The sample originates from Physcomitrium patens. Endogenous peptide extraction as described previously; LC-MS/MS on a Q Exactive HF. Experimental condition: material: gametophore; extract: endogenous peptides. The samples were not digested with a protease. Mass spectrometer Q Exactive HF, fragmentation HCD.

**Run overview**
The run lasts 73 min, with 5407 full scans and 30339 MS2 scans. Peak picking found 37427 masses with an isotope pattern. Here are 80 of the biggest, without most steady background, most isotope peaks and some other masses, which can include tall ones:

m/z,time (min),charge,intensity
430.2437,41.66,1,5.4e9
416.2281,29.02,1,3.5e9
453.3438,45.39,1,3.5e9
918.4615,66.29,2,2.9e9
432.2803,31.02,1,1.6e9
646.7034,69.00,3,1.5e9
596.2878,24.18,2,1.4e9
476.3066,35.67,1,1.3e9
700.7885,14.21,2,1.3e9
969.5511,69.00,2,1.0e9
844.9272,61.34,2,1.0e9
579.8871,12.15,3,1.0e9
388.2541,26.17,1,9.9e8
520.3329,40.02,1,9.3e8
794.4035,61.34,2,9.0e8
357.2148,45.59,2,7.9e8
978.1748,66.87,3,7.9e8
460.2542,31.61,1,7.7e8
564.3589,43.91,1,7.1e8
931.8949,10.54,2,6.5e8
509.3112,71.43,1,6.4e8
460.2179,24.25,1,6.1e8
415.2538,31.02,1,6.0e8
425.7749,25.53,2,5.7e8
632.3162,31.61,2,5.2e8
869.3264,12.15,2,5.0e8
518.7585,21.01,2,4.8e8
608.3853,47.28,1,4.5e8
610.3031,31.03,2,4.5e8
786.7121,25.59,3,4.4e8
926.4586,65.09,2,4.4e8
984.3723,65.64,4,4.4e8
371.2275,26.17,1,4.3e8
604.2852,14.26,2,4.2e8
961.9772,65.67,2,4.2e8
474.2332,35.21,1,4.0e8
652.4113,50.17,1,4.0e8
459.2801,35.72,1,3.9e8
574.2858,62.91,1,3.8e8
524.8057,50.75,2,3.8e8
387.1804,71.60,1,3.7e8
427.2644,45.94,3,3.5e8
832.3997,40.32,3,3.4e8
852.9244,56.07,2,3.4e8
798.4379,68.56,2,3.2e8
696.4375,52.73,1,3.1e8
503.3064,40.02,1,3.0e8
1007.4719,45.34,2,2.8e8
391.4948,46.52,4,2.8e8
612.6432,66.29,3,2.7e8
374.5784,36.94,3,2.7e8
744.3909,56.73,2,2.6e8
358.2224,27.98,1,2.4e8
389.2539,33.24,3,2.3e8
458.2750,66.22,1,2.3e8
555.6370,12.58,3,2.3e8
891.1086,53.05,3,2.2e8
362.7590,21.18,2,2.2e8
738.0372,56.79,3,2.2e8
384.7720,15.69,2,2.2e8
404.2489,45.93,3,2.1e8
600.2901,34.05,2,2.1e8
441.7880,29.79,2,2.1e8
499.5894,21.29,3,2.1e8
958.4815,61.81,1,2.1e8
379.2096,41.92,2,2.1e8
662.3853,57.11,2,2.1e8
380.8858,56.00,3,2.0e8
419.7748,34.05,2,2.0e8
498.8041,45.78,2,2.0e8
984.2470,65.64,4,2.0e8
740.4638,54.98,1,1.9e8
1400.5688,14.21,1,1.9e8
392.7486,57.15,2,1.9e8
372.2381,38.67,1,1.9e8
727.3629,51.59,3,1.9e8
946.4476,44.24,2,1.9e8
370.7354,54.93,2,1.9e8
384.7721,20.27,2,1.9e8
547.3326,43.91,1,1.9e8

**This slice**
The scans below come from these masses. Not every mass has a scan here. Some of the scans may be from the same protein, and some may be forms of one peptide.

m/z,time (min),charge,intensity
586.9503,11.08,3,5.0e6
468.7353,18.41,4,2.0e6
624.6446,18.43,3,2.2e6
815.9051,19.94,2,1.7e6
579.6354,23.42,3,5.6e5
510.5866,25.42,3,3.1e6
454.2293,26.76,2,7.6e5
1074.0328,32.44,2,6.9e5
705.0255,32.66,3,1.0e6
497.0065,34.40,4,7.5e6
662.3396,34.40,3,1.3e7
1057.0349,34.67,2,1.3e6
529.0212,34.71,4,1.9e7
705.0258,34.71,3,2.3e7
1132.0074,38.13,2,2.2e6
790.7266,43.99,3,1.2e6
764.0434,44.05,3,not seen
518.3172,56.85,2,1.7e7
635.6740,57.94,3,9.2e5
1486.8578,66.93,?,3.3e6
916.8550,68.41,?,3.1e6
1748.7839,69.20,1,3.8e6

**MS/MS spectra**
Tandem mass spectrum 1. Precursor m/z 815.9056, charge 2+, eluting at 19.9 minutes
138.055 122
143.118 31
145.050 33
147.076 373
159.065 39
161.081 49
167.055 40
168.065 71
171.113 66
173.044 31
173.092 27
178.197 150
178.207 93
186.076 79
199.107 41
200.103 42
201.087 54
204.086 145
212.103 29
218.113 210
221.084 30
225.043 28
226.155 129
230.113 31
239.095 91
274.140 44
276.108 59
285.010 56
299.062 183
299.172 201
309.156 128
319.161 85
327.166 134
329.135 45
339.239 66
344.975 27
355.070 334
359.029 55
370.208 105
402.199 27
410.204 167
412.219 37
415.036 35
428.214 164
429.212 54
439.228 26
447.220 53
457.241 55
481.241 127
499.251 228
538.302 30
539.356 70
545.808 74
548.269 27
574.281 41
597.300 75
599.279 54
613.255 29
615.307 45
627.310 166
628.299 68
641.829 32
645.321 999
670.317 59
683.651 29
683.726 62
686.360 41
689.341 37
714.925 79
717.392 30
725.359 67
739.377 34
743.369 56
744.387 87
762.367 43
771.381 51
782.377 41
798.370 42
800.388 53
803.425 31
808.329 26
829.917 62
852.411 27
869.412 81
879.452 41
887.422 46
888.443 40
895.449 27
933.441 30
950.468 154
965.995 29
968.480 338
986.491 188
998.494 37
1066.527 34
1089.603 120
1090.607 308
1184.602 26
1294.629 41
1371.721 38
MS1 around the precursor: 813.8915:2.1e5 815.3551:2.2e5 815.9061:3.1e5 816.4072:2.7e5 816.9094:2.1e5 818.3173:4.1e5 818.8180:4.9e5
Peak annotations:
y(1) +Q: 147.076
y(2) +A: 218.113
y(3) +T: 319.161
y(4) +Q: 447.220
y(5) +T: 548.269
y(6) +P: 645.321
y(7) +V: 744.387
y(9) +GS: 888.443
b(2) +GI: 171.113
b(3) +Q: 299.172
b(4) +A: 370.208
b(5) +S: 457.241
b(7) +GT: 615.307
b(8) +Q: 743.369
b(9) +G: 800.388
b(10) +S: 887.422
b(11) +V: 986.491
b(13) +PT: 1184.602
y(2)-H2O: 200.103
y(2)-NH3: 201.087
y(4)-H2O: 429.212
y(6)-H2O: 627.310
y(6)-NH3: 628.299
y(10)-H2O: 998.494
b(5)-H2O: 439.228
b(7)-H2O: 597.300
b(8)-H2O: 725.359
b(9)-H2O: 782.377
b(10)-H2O: 869.412
b(11)-H2O: 968.480
b(14)-H2O: 1294.629
a(2): 143.118
int(TA): 173.092
int(PT): 199.107
int(TQ-H2O): 212.103
int(TQ): 230.113
int(PTQ-H2O): 309.156
int(PTQ): 327.166
int(TQTA): 402.199
int(PTQT): 428.214
int(PTQTA): 499.251
Assignment: GIQASGTQGSVPTQTAQ, 0.99

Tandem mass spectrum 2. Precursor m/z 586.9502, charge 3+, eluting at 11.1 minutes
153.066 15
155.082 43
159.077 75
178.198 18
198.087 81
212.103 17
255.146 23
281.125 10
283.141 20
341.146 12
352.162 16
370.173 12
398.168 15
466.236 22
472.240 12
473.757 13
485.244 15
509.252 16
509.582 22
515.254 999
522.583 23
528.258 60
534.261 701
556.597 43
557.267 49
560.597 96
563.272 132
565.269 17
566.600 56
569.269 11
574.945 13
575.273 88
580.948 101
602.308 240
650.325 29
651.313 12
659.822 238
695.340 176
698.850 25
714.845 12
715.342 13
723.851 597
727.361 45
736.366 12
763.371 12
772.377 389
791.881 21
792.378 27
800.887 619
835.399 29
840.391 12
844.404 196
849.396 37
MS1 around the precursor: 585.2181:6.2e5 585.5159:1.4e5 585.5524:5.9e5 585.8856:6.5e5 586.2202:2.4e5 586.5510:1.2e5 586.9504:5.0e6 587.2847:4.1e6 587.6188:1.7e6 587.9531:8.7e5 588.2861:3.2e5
Peak annotations:
y(8)++: 473.757
y(11)++ +GAE: 602.308
y(12)++ +D: 659.822
y(13)++ +A: 695.340
y(14)++ +G: 723.851
y(15)++ +P: 772.377
y(15)+++: 515.254
y(16)++ +G: 800.887
y(16)+++: 534.261
y(17)++ +S: 844.404
y(17)+++: 563.272
b(2) +AS: 159.077
b(5) +GPG: 370.173
y(12)-NH3++: 651.313
y(14)-H2O++: 714.845
y(14)-NH3++: 715.342
y(15)-H2O++: 763.371
y(16)-H2O++: 791.881
y(16)-NH3++: 792.378
y(17)-H2O++: 835.399
b(3)-H2O: 198.087
b(5)-H2O: 352.162
parent-H2O+++: 580.948
int(GP): 155.082
int(GPG): 212.103
int(GPGA): 283.141
int(PGAD): 341.146
int(PGADG): 398.168
Assignment: ASGPGADGAERTARKADE, 0.90

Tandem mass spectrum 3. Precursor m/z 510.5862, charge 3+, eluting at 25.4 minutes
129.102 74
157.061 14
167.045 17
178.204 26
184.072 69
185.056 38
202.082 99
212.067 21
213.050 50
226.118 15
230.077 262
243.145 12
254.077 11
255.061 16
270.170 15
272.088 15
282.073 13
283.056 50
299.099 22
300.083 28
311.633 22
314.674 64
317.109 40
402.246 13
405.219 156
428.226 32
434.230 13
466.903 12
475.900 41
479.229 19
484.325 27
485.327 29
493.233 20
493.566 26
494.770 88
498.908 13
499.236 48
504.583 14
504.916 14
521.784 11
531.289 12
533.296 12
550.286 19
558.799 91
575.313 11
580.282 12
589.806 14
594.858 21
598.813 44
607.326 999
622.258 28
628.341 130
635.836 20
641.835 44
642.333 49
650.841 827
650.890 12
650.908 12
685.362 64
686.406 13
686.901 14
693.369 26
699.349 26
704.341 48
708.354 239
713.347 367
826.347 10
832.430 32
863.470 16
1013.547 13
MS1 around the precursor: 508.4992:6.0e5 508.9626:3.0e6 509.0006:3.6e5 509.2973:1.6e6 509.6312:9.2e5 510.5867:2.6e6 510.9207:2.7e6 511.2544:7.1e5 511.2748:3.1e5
Peak annotations:
y(4): 402.246
y(5) +E: 531.289
y(6) +P: 628.341
y(6)++: 314.674
y(7) +G: 685.362
y(8) +F: 832.430
y(9)++ +R: 494.770
y(10)++ +Q: 558.799
y(11)++ +P: 607.326
y(11)+++: 405.219
y(12)++ +S: 650.841
y(12)+++: 434.230
y(13)++ +D: 708.354
b(2) +ND: 230.077
b(3) +S: 317.109
y(10)-NH3++: 550.286
y(11)-NH3++: 598.813
y(12)-H2O++: 641.835
y(12)-NH3++: 642.333
y(13)-H2O++: 699.349
b(2)-H2O: 212.067
b(2)-NH3: 213.050
b(3)-H2O: 299.099
b(3)-NH3: 300.083
a(2): 202.082
parent-H2O+++: 504.583
parent-NH3+++: 504.916
int(PQ): 226.118
Assignment: NDSPQRFGPERGLG, 0.99

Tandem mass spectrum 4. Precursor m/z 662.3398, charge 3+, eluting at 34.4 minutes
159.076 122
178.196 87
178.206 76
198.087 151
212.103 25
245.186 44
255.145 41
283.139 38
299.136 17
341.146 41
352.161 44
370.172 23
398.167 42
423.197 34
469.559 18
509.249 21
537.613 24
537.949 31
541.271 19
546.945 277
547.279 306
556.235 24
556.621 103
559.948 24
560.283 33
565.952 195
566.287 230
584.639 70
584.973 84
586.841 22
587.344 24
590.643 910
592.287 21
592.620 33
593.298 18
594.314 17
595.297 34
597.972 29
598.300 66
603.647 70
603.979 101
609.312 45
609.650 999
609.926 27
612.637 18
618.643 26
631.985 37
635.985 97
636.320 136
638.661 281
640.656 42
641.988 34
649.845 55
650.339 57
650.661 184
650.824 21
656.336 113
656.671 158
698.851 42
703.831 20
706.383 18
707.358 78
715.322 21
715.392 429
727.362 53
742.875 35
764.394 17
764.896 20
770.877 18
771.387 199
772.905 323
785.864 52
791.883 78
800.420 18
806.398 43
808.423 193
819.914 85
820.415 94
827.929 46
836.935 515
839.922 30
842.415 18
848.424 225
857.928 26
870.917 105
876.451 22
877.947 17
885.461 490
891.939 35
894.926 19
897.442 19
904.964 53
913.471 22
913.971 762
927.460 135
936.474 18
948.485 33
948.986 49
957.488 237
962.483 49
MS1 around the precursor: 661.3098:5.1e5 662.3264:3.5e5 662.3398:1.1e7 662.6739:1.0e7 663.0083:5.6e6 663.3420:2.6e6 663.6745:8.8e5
Relative to scan 2, the neutral mass is about 226.17 Da heavier. Shared peaks include scan 2's b(2) and b(5). Shifted by that mass, divided by the ion's charge: scan 2's y(8)++ to 586.841 (y(10)++ here), y(11)++ to 715.392 (y(13)++ here), y(12)++ to 772.905 (y(14)++ here), y(13)++ to 808.423 (y(15)++ here), y(14)++ to 836.935 (y(16)++ here).
Peak annotations:
y(2) +LL: 245.186
y(10)++: 586.841
y(13)++ +GAE: 715.392
y(14)++ +D: 772.905
y(15)++ +A: 808.423
y(16)++ +G: 836.935
y(17)++ +P: 885.461
y(17)+++: 590.643
y(18)++ +G: 913.971
y(18)+++: 609.650
y(19)++ +S: 957.488
y(19)+++: 638.661
b(2) +AS: 159.076
b(5) +GPG: 370.172
b(7) +AD: 556.235
b(17)++: 806.398
b(18)++ +E: 870.917
b(19)++ +L: 927.460
y(13)-H2O++: 706.383
y(14)-NH3++: 764.394
y(16)-H2O++: 827.929
y(17)-H2O++: 876.451
y(18)-H2O++: 904.964
y(19)-H2O++: 948.485
b(3)-H2O: 198.087
b(5)-H2O: 352.161
b(6)-H2O: 423.197
parent-H2O+++: 656.336
parent-NH3+++: 656.671
int(GPG): 212.103
int(GPGA): 283.139
int(SGPG): 299.136
int(PGAD): 341.146
int(PGADG): 398.167
y(10)++ iso1: 587.344
y(14)-NH3++ iso1: 764.896
y(19)-H2O++ iso1: 948.986
Assignment: ASGPGADGAERTARKADELL, 0.99

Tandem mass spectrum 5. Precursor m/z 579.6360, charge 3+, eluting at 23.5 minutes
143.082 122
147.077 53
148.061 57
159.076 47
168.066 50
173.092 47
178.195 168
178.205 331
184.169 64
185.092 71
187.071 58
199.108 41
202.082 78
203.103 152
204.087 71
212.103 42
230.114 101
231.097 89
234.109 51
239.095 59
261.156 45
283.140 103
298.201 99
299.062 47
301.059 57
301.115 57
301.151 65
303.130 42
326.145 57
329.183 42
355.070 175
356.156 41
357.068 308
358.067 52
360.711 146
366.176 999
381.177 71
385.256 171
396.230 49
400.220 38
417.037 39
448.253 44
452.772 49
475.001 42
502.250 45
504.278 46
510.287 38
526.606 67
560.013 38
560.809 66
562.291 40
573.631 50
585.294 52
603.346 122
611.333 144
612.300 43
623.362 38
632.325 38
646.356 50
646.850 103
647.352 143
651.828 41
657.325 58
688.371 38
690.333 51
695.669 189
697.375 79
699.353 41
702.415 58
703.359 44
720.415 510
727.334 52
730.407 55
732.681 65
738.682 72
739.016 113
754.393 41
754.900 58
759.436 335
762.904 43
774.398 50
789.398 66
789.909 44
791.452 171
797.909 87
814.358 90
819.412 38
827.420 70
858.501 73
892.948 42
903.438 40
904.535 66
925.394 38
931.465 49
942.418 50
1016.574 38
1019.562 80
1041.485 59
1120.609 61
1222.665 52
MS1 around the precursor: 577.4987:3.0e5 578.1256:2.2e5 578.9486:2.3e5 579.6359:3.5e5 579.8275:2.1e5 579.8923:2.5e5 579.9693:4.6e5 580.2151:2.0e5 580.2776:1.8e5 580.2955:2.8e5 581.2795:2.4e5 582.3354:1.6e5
Peak annotations:
y(3) +PIR: 385.256
y(5) +TH: 623.362
y(6) +P: 720.415
y(6)++: 360.711
y(7) +A: 791.452
y(7)++: 396.230
y(8) +L: 904.535
y(8)++: 452.772
y(9) +D: 1019.562
y(9)++: 510.287
y(10) +T: 1120.609
y(10)++: 560.809
y(11)++ +T: 611.333
y(12)++ +A: 646.850
y(13)++ +T: 697.375
y(14)++ +N: 754.393
y(15)++ +S: 797.909
b(2) +AA: 143.082
b(3) +S: 230.114
y(13)-H2O++: 688.371
y(15)-NH3++: 789.398
b(3)-H2O: 212.103
b(4)-H2O: 326.145
parent-H2O+++: 573.631
int(SNT): 303.130
y(12)++ iso1: 647.352
y(14)++ iso1: 754.900
Assignment: AASNTATTDLAPTHPIR, 0.99

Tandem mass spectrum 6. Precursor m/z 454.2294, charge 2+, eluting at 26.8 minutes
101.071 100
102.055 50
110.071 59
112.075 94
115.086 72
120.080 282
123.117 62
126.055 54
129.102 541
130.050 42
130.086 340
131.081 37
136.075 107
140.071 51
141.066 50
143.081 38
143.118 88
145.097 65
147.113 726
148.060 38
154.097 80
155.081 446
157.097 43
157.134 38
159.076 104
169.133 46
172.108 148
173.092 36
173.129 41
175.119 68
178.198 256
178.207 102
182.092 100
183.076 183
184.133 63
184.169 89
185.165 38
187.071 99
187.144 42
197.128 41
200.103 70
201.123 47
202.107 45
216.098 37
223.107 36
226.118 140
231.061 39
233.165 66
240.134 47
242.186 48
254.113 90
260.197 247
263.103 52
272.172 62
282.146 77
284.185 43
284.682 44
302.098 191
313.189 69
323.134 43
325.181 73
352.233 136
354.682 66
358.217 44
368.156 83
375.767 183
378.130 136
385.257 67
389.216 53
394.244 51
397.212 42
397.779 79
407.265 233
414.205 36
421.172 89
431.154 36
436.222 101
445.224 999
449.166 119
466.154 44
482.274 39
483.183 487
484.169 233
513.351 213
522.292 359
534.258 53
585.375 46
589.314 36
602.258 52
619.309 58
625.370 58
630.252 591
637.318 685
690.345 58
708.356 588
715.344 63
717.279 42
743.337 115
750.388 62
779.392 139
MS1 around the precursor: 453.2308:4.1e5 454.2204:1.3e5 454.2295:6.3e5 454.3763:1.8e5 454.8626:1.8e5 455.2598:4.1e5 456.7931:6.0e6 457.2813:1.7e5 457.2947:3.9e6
Peak annotations:
y(1) +K: 147.113
y(2) +I: 260.197
y(3) +F: 407.265
y(4) +D: 522.292
y(5) +D: 637.318
y(6) +A: 708.356
y(6)++: 354.682
y(7) +A: 779.392
b(2) +QA: 200.103
y(1)-H2O: 129.102
y(1)-NH3: 130.086
y(2)-H2O: 242.186
y(5)-H2O: 619.309
y(6)-H2O: 690.345
b(2)-H2O: 182.092
b(2)-NH3: 183.076
b(3)-NH3: 254.113
b(4)-H2O: 368.156
b(5)-H2O: 483.183
b(5)-NH3: 484.169
b(6)-H2O: 630.252
b(7)-H2O: 743.337
a(1): 101.071
a(2): 172.108
parent-H2O++: 445.224
int(AA-CO): 115.086
int(AA): 143.081
int(AD-CO): 159.076
int(AD): 187.071
int(DD): 231.061
int(DF): 263.103
int(ADD): 302.098
int(DDF): 378.130
int(ADDF): 449.166
F immonium: 120.080
Assignment: QAADDFIK, 0.99

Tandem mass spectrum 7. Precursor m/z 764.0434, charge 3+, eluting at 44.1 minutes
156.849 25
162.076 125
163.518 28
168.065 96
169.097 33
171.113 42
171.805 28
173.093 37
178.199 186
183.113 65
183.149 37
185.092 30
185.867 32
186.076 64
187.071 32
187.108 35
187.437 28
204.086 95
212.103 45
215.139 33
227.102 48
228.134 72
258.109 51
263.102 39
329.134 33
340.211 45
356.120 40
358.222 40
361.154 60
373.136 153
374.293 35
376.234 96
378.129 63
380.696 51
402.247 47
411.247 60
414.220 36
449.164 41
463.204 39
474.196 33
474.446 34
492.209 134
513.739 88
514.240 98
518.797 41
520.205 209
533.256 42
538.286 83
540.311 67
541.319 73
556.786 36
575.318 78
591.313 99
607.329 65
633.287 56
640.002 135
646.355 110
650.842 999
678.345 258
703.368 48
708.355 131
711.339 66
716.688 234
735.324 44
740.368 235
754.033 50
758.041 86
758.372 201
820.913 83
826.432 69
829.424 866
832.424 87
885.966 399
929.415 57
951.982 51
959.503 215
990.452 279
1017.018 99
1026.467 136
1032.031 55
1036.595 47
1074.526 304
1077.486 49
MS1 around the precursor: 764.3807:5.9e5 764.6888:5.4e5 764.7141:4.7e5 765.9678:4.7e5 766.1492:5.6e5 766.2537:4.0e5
Against scan 3, this peptide measures about 760.37 Da heavier. Recurring here: that scan's y(4), y(8), y(11)++, y(12)++ and y(13)++. Moved by the same mass: scan 3's b(2) to 990.452 (b(9) here), b(3) to 1077.486 (b(10) here).
Peak annotations:
y(4): 402.247
y(8): 832.424
y(11)++ +PQR: 607.329
y(12)++ +S: 650.842
y(13)++ +D: 708.355
y(15)++ +KN: 829.424
y(16)++ +I: 885.966
y(17)++ +F: 959.503
y(18)++ +D: 1017.018
y(18)+++: 678.345
y(19)++ +D: 1074.526
y(19)+++: 716.688
y(20)+++ +A: 740.368
b(3) +AAD: 258.109
b(4) +D: 373.136
b(5) +F: 520.205
b(6) +I: 633.287
b(9) +KND: 990.452
b(10) +S: 1077.486
y(2)-H2O: 171.113
y(3)-H2O: 228.134
y(15)-NH3++: 820.913
a(5): 492.209
parent-H2O+++: 758.041
parent-NH3+++: 758.372
int(SP): 185.092
int(AD): 187.071
int(PE): 227.102
int(DF): 263.102
int(DDF): 378.129
int(ADDF): 449.164
Assignment: AADDFIKNDSPQRFGPERGLG, 0.99

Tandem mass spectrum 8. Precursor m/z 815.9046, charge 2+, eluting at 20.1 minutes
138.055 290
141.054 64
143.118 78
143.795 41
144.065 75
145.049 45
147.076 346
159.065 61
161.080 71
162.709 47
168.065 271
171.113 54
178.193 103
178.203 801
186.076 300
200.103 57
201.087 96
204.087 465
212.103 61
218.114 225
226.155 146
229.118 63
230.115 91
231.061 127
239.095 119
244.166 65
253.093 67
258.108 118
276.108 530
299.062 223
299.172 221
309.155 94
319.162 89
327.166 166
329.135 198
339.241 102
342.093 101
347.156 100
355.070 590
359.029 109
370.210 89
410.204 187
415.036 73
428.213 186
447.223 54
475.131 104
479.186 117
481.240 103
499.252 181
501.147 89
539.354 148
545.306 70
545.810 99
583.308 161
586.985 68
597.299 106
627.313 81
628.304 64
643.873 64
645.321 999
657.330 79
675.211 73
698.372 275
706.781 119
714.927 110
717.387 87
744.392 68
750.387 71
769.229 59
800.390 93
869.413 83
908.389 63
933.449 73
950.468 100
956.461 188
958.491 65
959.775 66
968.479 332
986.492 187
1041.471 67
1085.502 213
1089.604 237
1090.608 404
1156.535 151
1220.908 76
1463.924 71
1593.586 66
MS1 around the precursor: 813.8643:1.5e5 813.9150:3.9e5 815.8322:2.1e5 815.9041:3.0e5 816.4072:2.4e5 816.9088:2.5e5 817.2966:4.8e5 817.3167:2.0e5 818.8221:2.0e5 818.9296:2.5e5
The same precursor as scan 1 and at about the same time. The peaks in common include scan 1's b(9), b(11), y(1), y(2), y(3), y(4), y(6) and y(7).
Peak annotations:
y(1) +Q: 147.076
y(2) +A: 218.114
y(3) +T: 319.162
y(4) +Q: 447.223
y(6) +PT: 645.321
y(7) +V: 744.392
b(2) +GI: 171.113
b(3) +Q: 299.172
b(4) +A: 370.210
b(9): 800.390
b(11) +SV: 986.492
y(2)-H2O: 200.103
y(2)-NH3: 201.087
y(6)-H2O: 627.313
b(7)-H2O: 597.299
b(10)-H2O: 869.413
b(11)-H2O: 968.479
a(2): 143.118
a(11): 958.491
int(PTQ-H2O): 309.155
int(PTQ): 327.166
int(PTQT): 428.213
int(PTQTA): 499.252
Assignment: GIQASGTQGSVPTQTAQ, 0.99

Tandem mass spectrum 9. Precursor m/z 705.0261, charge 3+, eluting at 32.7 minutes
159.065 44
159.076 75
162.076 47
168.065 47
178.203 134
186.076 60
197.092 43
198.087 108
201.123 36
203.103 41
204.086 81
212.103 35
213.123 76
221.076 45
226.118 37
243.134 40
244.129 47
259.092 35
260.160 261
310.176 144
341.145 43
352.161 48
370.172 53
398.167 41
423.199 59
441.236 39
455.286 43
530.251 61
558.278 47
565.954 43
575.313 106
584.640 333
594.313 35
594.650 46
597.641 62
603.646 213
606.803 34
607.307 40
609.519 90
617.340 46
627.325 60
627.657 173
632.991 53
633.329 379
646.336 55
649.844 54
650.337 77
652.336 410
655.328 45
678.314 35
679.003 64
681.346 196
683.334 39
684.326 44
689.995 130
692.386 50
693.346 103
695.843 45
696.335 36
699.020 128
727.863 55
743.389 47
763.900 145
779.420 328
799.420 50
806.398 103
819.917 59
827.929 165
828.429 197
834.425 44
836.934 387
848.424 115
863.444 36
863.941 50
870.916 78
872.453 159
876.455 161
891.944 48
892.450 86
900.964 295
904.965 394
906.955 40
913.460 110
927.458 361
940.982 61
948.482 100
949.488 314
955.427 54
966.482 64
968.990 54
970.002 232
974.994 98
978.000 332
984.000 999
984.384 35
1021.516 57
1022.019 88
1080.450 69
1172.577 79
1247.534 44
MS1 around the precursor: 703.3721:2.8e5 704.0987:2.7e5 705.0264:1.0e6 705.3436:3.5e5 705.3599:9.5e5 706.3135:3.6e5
Relative to scan 4, the neutral mass is about 128.06 Da heavier. Shared peaks include scan 4's b(2), b(5), b(17)++, b(18)++ and b(19)++. Shifted by that mass, divided by the ion's charge: that scan's y(13)++ to 779.420 (y(14)++ here), y(14)++ to 836.934 (y(15)++ here), y(15)++ to 872.453 (y(16)++ here), y(16)++ to 900.964 (y(17)++ here), y(17)++ to 949.488 (y(18)++ here).
Peak annotations:
y(2) +LQ: 260.160
y(14)++: 779.420
y(15)++ +D: 836.934
y(16)++ +A: 872.453
y(17)++ +G: 900.964
y(18)++ +P: 949.488
y(18)+++: 633.329
y(19)++ +G: 978.000
y(19)+++: 652.336
y(20)++ +S: 1021.516
y(20)+++: 681.346
b(2) +AS: 159.076
b(5) +GPG: 370.172
b(17)++: 806.398
b(18)++ +E: 870.916
b(19)++ +L: 927.458
b(20)++ +L: 984.000
y(2)-NH3: 243.134
y(7)-NH3: 799.420
y(15)-H2O++: 827.929
y(15)-NH3++: 828.429
y(16)-H2O++: 863.444
y(16)-NH3++: 863.941
y(17)-NH3++: 892.450
y(18)-NH3++: 940.982
y(19)-H2O++: 968.990
b(3)-H2O: 198.087
b(5)-H2O: 352.161
b(6)-H2O: 423.199
b(20)-H2O++: 974.994
parent-H2O+++: 699.020
int(GPG): 212.103
int(PGA): 226.118
int(PGAD): 341.145
int(PGADG): 398.167
y(20)++ iso1: 1022.019
Assignment: ASGPGADGAERTARKADELLQ, 0.99

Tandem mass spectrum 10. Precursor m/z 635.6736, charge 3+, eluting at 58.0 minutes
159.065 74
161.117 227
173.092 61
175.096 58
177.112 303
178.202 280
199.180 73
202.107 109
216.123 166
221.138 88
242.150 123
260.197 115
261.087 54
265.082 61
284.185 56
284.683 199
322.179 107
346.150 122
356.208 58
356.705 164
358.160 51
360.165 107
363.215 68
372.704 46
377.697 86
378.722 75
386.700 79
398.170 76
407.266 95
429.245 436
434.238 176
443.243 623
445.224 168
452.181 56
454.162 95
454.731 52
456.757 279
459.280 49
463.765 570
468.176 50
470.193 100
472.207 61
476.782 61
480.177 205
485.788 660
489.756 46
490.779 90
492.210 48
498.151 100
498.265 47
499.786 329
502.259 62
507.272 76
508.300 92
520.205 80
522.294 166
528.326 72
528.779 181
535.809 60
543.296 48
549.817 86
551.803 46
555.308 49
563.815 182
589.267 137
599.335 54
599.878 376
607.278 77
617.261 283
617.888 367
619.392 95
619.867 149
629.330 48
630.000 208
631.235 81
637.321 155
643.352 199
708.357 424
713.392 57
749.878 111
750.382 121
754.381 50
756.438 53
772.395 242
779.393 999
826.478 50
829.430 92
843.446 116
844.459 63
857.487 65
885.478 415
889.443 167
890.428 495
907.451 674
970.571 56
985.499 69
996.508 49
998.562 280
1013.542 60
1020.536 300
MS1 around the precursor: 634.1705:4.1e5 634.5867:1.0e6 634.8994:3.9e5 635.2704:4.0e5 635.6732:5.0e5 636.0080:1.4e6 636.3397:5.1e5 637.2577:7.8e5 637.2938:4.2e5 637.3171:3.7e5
Compared with scan 6, this peptide measures about 997.55 Da heavier. Shared peaks include scan 6's y(2), y(3), y(4), y(5), y(6) and y(7).
Peak annotations:
y(2) +IK: 260.197
y(3) +F: 407.266
y(4) +D: 522.294
y(5) +D: 637.321
y(6) +A: 708.357
y(7) +A: 779.393
y(8) +Q: 907.451
y(9) +L: 1020.536
b(2) +TA: 173.092
b(5) +RKA: 528.326
b(6) +D: 643.352
b(6)++: 322.179
b(7) +E: 772.395
b(7)++: 386.700
b(8) +L: 885.478
b(8)++: 443.243
b(9) +L: 998.562
b(9)++: 499.786
b(10)++ +Q: 563.815
b(11)++ +A: 599.335
b(14)++ +ADD: 749.878
y(8)-H2O: 889.443
y(8)-NH3: 890.428
y(8)-H2O++: 445.224
y(9)-NH3++: 502.259
b(7)-H2O: 754.381
b(7)-H2O++: 377.697
b(8)-H2O++: 434.238
b(9)-H2O++: 490.779
a(8): 857.487
a(9): 970.571
parent-NH3+++: 630.000
int(LQ): 242.150
int(DEL): 358.160
b(14)++ iso1: 750.382
Assignment: TARKADELLQAADDFIK, 0.99

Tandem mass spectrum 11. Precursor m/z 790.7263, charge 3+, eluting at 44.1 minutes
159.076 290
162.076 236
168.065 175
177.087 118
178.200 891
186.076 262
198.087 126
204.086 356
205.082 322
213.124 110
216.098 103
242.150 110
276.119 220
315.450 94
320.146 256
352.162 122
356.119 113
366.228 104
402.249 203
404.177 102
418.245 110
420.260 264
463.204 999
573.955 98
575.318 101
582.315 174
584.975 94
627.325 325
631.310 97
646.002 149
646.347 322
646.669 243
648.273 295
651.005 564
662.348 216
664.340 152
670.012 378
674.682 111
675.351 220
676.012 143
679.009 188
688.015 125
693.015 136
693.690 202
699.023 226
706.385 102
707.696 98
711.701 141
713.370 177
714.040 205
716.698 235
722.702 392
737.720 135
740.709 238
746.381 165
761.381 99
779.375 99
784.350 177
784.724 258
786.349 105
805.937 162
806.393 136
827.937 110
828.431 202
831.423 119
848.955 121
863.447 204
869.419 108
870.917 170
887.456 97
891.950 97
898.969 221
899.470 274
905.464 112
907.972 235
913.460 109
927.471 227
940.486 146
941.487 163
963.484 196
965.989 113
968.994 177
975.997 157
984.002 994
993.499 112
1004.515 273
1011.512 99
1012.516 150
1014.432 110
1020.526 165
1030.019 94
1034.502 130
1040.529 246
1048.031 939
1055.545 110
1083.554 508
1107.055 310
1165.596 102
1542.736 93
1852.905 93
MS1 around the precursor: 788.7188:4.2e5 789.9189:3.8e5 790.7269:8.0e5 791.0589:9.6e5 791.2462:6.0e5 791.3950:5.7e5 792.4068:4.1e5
Relative to scan 9, the neutral mass is about 257.10 Da heavier. The peaks in common include that scan's b(2), b(17)++, b(18)++ and b(20)++. Moved by the same mass, divided by the ion's charge: that scan's y(14)++ to 907.972 (y(17)++ here).
Peak annotations:
y(2) +AD: 205.082
y(3) +A: 276.119
y(4) +Q: 404.177
y(17)++: 907.972
b(2) +AS: 159.076
b(3) +G: 216.098
b(15)++: 713.370
b(17)++ +AD: 806.393
b(18)++ +E: 870.917
b(20)++ +LL: 984.002
b(21)++ +Q: 1048.031
b(22)++ +A: 1083.554
y(10)-H2O: 1055.545
y(17)-H2O++: 898.969
b(3)-H2O: 198.087
b(5)-H2O: 352.162
parent-H2O+++: 784.724
y(17)-H2O++ iso1: 899.470
Assignment: ASGPGADGAERTARKADELLQAAD, 0.90

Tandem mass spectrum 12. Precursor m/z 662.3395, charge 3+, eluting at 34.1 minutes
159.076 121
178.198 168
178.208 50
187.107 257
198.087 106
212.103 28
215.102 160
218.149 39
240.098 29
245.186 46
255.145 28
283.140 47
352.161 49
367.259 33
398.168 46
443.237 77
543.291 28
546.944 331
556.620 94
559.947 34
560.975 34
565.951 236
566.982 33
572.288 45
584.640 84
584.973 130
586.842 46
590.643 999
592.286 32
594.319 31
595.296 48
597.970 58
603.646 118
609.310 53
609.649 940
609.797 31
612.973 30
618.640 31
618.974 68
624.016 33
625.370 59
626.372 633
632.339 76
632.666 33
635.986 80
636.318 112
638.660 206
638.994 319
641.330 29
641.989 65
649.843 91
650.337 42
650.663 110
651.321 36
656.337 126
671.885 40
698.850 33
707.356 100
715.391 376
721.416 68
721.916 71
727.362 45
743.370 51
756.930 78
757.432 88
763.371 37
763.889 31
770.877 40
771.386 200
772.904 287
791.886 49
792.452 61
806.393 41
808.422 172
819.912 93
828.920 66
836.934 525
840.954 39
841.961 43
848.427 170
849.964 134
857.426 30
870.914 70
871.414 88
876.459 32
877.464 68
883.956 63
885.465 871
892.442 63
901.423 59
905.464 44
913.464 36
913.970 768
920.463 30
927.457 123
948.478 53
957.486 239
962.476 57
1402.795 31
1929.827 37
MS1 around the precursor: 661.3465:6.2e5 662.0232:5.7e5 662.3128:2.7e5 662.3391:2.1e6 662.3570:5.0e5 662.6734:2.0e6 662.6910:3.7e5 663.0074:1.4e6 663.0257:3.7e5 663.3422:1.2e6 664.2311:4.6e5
Same precursor as scan 4 and at about the same time. Recurring here: that scan's y(15)++, y(16)++, y(17)++, y(17)+++, y(18)++, y(18)+++, y(19)++ and y(19)+++.
Peak annotations:
y(2) +LL: 245.186
y(10)++: 586.842
y(13)++ +GAE: 715.391
y(14)++ +D: 772.904
y(15)++ +A: 808.422
y(16)++ +G: 836.934
y(17)++ +P: 885.465
y(17)+++: 590.643
y(18)++ +G: 913.970
y(18)+++: 609.649
y(19)++ +S: 957.486
y(19)+++: 638.660
b(2) +AS: 159.076
b(17)++: 806.393
b(18)++ +E: 870.914
b(19)++ +L: 927.457
y(17)-H2O++: 876.459
y(18)-NH3++: 905.464
y(19)-H2O++: 948.478
b(3)-H2O: 198.087
b(5)-H2O: 352.161
parent-H2O+++: 656.337
int(GPG): 212.103
int(GPGA): 283.140
int(PGADG): 398.168
y(19)+++ iso1: 638.994
b(18)++ iso1: 871.414
Assignment: ASGPGADGAERTARKADELL, 0.99

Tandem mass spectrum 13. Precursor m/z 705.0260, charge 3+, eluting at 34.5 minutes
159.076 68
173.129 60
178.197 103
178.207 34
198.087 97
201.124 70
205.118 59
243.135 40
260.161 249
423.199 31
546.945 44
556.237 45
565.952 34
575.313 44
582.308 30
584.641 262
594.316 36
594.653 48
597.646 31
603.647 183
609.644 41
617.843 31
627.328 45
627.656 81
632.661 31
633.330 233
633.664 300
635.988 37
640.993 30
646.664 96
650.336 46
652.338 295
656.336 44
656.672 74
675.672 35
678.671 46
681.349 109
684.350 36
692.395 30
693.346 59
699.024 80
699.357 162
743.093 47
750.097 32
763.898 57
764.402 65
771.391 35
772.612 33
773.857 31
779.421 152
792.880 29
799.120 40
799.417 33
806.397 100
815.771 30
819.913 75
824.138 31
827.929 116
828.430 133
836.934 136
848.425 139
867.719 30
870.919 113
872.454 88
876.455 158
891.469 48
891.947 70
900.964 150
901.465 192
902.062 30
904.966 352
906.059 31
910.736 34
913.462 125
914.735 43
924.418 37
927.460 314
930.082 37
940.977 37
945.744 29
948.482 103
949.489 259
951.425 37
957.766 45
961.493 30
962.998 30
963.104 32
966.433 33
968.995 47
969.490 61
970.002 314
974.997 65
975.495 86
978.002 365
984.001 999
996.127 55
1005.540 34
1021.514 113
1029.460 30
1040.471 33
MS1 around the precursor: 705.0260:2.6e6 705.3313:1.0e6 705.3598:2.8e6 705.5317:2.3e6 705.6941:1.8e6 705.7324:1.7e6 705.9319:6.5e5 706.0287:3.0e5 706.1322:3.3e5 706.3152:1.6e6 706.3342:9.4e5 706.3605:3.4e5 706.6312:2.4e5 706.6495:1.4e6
Same precursor as scan 9, but 2 min later. Shared peaks include scan 9's y(16)++, y(17)++, y(18)++, y(18)+++, y(19)++, y(19)+++, y(20)++ and y(20)+++.
Peak annotations:
y(2) +LQ: 260.161
y(14)++: 779.421
y(15)++ +D: 836.934
y(16)++ +A: 872.454
y(17)++ +G: 900.964
y(18)++ +P: 949.489
y(18)+++: 633.330
y(19)++ +G: 978.002
y(19)+++: 652.338
y(20)++ +S: 1021.514
y(20)+++: 681.349
b(2) +AS: 159.076
b(7): 556.237
b(17)++: 806.397
b(18)++ +E: 870.919
b(19)++ +L: 927.460
b(20)++ +L: 984.001
y(2)-NH3: 243.135
y(7)-NH3: 799.417
y(15)-H2O++: 827.929
y(15)-NH3++: 828.430
y(18)-NH3++: 940.977
y(19)-H2O++: 968.995
y(19)-NH3++: 969.490
b(3)-H2O: 198.087
b(6)-H2O: 423.199
b(11)-H2O: 951.425
b(20)-H2O++: 974.997
b(20)-NH3++: 975.495
parent-H2O+++: 699.024
parent-NH3+++: 699.357
y(18)+++ iso1: 633.664
y(17)++ iso1: 901.465
Assignment: ASGPGADGAERTARKADELLQ, 0.99

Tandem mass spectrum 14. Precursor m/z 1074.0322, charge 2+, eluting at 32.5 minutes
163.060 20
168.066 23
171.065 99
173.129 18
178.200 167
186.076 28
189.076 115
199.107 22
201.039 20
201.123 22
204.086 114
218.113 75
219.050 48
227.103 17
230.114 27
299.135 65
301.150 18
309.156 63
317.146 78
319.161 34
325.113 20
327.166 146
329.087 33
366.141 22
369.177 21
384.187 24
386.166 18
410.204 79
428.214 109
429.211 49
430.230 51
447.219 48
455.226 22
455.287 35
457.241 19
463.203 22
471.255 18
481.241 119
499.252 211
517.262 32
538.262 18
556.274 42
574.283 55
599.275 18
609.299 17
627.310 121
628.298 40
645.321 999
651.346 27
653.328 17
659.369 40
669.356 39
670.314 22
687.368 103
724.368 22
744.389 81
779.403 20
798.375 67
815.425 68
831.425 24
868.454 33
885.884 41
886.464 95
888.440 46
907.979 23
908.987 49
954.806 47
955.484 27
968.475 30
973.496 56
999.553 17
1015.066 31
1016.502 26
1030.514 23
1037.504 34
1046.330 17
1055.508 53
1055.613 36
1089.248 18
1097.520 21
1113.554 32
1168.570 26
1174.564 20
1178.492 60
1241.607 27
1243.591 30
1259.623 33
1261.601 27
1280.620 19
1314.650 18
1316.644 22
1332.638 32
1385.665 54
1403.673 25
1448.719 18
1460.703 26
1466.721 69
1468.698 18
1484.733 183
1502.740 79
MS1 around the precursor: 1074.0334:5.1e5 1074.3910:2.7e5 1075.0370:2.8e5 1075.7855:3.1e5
Compared with scan 1, this peptide measures about 516.25 Da heavier. Recurring here: that scan's y(2), y(3), y(4), y(6), y(7) and y(9). Shifted by that mass: that scan's b(2) to 687.368 (b(7) here), b(3) to 815.425 (b(8) here), b(4) to 886.464 (b(9) here), b(5) to 973.496 (b(10) here), b(8) to 1259.623 (b(13) here).
Peak annotations:
y(2) +AQ: 218.113
y(3) +T: 319.161
y(4) +Q: 447.219
y(6) +PT: 645.321
y(7) +V: 744.389
y(8) +S: 831.425
y(9) +G: 888.440
y(10) +Q: 1016.502
y(12) +GT: 1174.564
y(13) +S: 1261.601
y(14) +A: 1332.638
y(15) +Q: 1460.703
b(3) +STQ: 317.146
b(4) +I: 430.230
b(5) +S: 517.262
b(6) +G: 574.283
b(7) +I: 687.368
b(8) +Q: 815.425
b(9) +A: 886.464
b(10) +S: 973.496
b(11) +G: 1030.514
b(13) +TQ: 1259.623
b(14) +G: 1316.644
b(15) +S: 1403.673
b(16) +V: 1502.740
y(3)-H2O: 301.150
y(4)-H2O: 429.211
y(6)-H2O: 627.310
y(6)-NH3: 628.298
y(13)-H2O: 1243.591
b(3)-H2O: 299.135
b(5)-H2O: 499.252
b(6)-H2O: 556.274
b(7)-H2O: 669.356
b(9)-H2O: 868.454
b(10)-H2O: 955.484
b(12)-H2O: 1113.554
b(13)-H2O: 1241.607
b(15)-H2O: 1385.665
b(16)-H2O: 1484.733
a(7): 659.369
int(IS-CO): 173.129
int(PT): 199.107
int(IS): 201.123
int(TQ): 230.114
int(PTQ-H2O): 309.156
int(PTQ): 327.166
int(PTQT): 428.214
Assignment: STQISGIQASGTQGSVPTQTAQ, 0.99

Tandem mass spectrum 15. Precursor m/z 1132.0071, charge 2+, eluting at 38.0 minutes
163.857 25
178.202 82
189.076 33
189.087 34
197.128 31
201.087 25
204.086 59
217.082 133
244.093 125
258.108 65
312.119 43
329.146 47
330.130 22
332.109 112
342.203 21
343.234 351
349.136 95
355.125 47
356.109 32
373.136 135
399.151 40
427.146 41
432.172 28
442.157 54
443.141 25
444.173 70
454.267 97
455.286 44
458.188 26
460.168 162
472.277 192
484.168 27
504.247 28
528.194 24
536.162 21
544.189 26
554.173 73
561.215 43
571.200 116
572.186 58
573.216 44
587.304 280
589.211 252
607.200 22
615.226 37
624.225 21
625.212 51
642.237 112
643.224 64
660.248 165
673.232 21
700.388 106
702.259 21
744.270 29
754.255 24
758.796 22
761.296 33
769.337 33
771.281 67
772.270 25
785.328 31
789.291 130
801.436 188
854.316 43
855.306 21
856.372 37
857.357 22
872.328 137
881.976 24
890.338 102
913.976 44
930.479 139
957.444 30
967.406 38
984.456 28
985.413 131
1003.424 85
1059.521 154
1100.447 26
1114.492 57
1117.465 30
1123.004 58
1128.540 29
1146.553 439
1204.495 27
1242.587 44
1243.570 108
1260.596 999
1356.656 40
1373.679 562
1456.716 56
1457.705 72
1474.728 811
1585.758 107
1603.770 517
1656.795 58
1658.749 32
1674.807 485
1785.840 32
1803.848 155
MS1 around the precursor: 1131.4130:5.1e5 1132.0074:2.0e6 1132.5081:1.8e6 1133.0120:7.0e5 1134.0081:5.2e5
Peak annotations:
y(3) +PVK: 343.234
y(4) +E: 472.277
y(5) +D: 587.304
y(6) +I: 700.388
y(7) +T: 801.436
y(8) +E: 930.479
y(9) +E: 1059.521
y(10) +S: 1146.553
y(11) +N: 1260.596
y(12) +L: 1373.679
y(13) +T: 1474.728
y(14) +E: 1603.770
y(15) +A: 1674.807
y(16) +E: 1803.848
b(2) +SE: 217.082
b(3) +D: 332.109
b(4) +Q: 460.168
b(5) +E: 589.211
b(6) +A: 660.248
b(7) +E: 789.291
b(8) +T: 890.338
b(9) +L: 1003.424
b(10) +N: 1117.465
b(11) +S: 1204.495
y(4)-H2O: 454.267
y(10)-H2O: 1128.540
y(11)-H2O: 1242.587
y(11)-NH3: 1243.570
y(12)-NH3: 1356.656
y(13)-H2O: 1456.716
y(13)-NH3: 1457.705
y(14)-H2O: 1585.758
y(15)-H2O: 1656.795
y(16)-H2O: 1785.840
y(17)-H2O++: 957.444
b(4)-H2O: 442.157
b(4)-NH3: 443.141
b(5)-H2O: 571.200
b(5)-NH3: 572.186
b(6)-H2O: 642.237
b(6)-NH3: 643.224
b(7)-H2O: 771.281
b(7)-NH3: 772.270
b(8)-H2O: 872.328
b(9)-H2O: 985.413
b(10)-NH3: 1100.447
a(2): 189.087
a(4): 432.172
a(5): 561.215
a(7): 761.296
parent-H2O++: 1123.004
int(PV): 197.128
int(EA): 201.087
int(DQ): 244.093
int(QE): 258.108
int(EAE-H2O): 312.119
int(QEA): 329.146
int(EAE): 330.130
int(EDQ-H2O): 355.125
int(EDQ): 373.136
int(DQEA): 444.173
int(QEAE): 458.188
Assignment: SEDQEAETLNSEETIDEPVK, 0.99

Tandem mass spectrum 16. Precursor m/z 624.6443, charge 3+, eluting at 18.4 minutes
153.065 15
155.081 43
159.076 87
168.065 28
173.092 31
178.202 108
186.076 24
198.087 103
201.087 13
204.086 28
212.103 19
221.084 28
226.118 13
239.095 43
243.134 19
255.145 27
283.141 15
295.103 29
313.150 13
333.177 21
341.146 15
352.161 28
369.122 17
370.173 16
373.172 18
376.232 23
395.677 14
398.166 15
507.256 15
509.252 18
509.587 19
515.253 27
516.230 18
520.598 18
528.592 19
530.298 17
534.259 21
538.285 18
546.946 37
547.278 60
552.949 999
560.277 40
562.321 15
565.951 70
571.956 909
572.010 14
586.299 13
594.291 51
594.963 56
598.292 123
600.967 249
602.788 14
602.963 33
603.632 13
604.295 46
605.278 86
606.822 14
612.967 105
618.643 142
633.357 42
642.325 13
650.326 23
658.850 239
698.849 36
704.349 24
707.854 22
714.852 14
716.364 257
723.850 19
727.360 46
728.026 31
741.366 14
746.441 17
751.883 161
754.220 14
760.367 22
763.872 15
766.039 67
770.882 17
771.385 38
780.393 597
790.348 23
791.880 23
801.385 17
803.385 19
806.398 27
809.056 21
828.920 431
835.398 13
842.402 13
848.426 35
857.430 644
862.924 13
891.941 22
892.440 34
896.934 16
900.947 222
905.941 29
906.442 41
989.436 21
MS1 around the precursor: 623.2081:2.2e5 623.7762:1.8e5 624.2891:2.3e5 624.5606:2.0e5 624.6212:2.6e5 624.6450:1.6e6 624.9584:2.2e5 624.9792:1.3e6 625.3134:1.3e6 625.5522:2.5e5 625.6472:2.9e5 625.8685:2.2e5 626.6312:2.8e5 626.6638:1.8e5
Relative to scan 2, this peptide measures about 113.08 Da heavier. The peaks in common include that scan's b(2) and b(5). Moved by the same mass, divided by the ion's charge: scan 2's y(8)++ to 530.298 (y(9)++ here), y(11)++ to 658.850 (y(12)++ here), y(12)++ to 716.364 (y(13)++ here), y(13)++ to 751.883 (y(14)++ here), y(14)++ to 780.393 (y(15)++ here).
Peak annotations:
y(9)++: 530.298
y(12)++ +GAE: 658.850
y(13)++ +D: 716.364
y(14)++ +A: 751.883
y(15)++ +G: 780.393
y(16)++ +P: 828.920
y(16)+++: 552.949
y(17)++ +G: 857.430
y(17)+++: 571.956
y(18)++ +S: 900.947
y(18)+++: 600.967
b(2) +AS: 159.076
b(4) +GP: 313.150
b(5) +G: 370.173
b(17)++: 806.398
y(2)-H2O: 243.134
y(13)-NH3++: 707.854
y(15)-H2O++: 771.385
y(17)-H2O++: 848.426
y(18)-H2O++: 891.941
y(18)-NH3++: 892.440
b(3)-H2O: 198.087
b(5)-H2O: 352.161
parent-H2O+++: 618.643
int(GP): 155.081
int(TA): 173.092
int(AE): 201.087
int(GPG): 212.103
int(PGA): 226.118
int(GPGA): 283.141
int(PGAD): 341.146
int(PGADG): 398.166
Assignment: ASGPGADGAERTARKADEL, 0.99

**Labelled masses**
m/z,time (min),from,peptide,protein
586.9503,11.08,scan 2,ASGPGADGAERTARKADE,Uncharacterized protein (A9RZH1)
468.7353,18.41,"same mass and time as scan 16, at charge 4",ASGPGADGAERTARKADEL,Uncharacterized protein (A9RZH1)
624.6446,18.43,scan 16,ASGPGADGAERTARKADEL,Uncharacterized protein (A9RZH1)
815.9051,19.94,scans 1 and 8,GIQASGTQGSVPTQTAQ,Uncharacterized protein (A9RZH1)
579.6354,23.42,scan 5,AASNTATTDLAPTHPIR,14-3-3 domain-containing protein (A0A7I4EYS6)
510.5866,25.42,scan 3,NDSPQRFGPERGLG,Uncharacterized protein (A9RZH1)
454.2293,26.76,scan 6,QAADDFIK,Uncharacterized protein (A9RZH1)
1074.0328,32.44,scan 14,STQISGIQASGTQGSVPTQTAQ,Uncharacterized protein (A9RZH1)
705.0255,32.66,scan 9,ASGPGADGAERTARKADELLQ,Uncharacterized protein (A9RZH1)
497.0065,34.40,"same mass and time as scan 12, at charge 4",ASGPGADGAERTARKADELL,Uncharacterized protein (A9RZH1)
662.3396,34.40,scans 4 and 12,ASGPGADGAERTARKADELL,Uncharacterized protein (A9RZH1)
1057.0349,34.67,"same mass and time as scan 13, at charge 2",ASGPGADGAERTARKADELLQ,Uncharacterized protein (A9RZH1)
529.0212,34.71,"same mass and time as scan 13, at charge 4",ASGPGADGAERTARKADELLQ,Uncharacterized protein (A9RZH1)
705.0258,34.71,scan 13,ASGPGADGAERTARKADELLQ,Uncharacterized protein (A9RZH1)
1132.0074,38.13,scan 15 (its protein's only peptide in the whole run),SEDQEAETLNSEETIDEPVK,Translocon-associated protein subunit alpha (A0A2K1ID97) (rests on one peptide)
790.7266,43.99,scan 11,ASGPGADGAERTARKADELLQAAD,Uncharacterized protein (A9RZH1)
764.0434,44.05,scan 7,AADDFIKNDSPQRFGPERGLG,Uncharacterized protein (A9RZH1)
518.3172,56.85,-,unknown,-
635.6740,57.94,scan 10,TARKADELLQAADDFIK,Uncharacterized protein (A9RZH1)
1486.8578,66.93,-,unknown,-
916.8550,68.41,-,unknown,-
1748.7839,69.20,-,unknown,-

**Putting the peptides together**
- Scans 1, 2, 3, 4, 6, 7, 8, 9, 10, 11, 12, 13, 14 and 16: 11 peptides of Uncharacterized protein (LOC112290548, A9RZH1). These scans cover residues 87-128 and 156-177 of its 177 residues.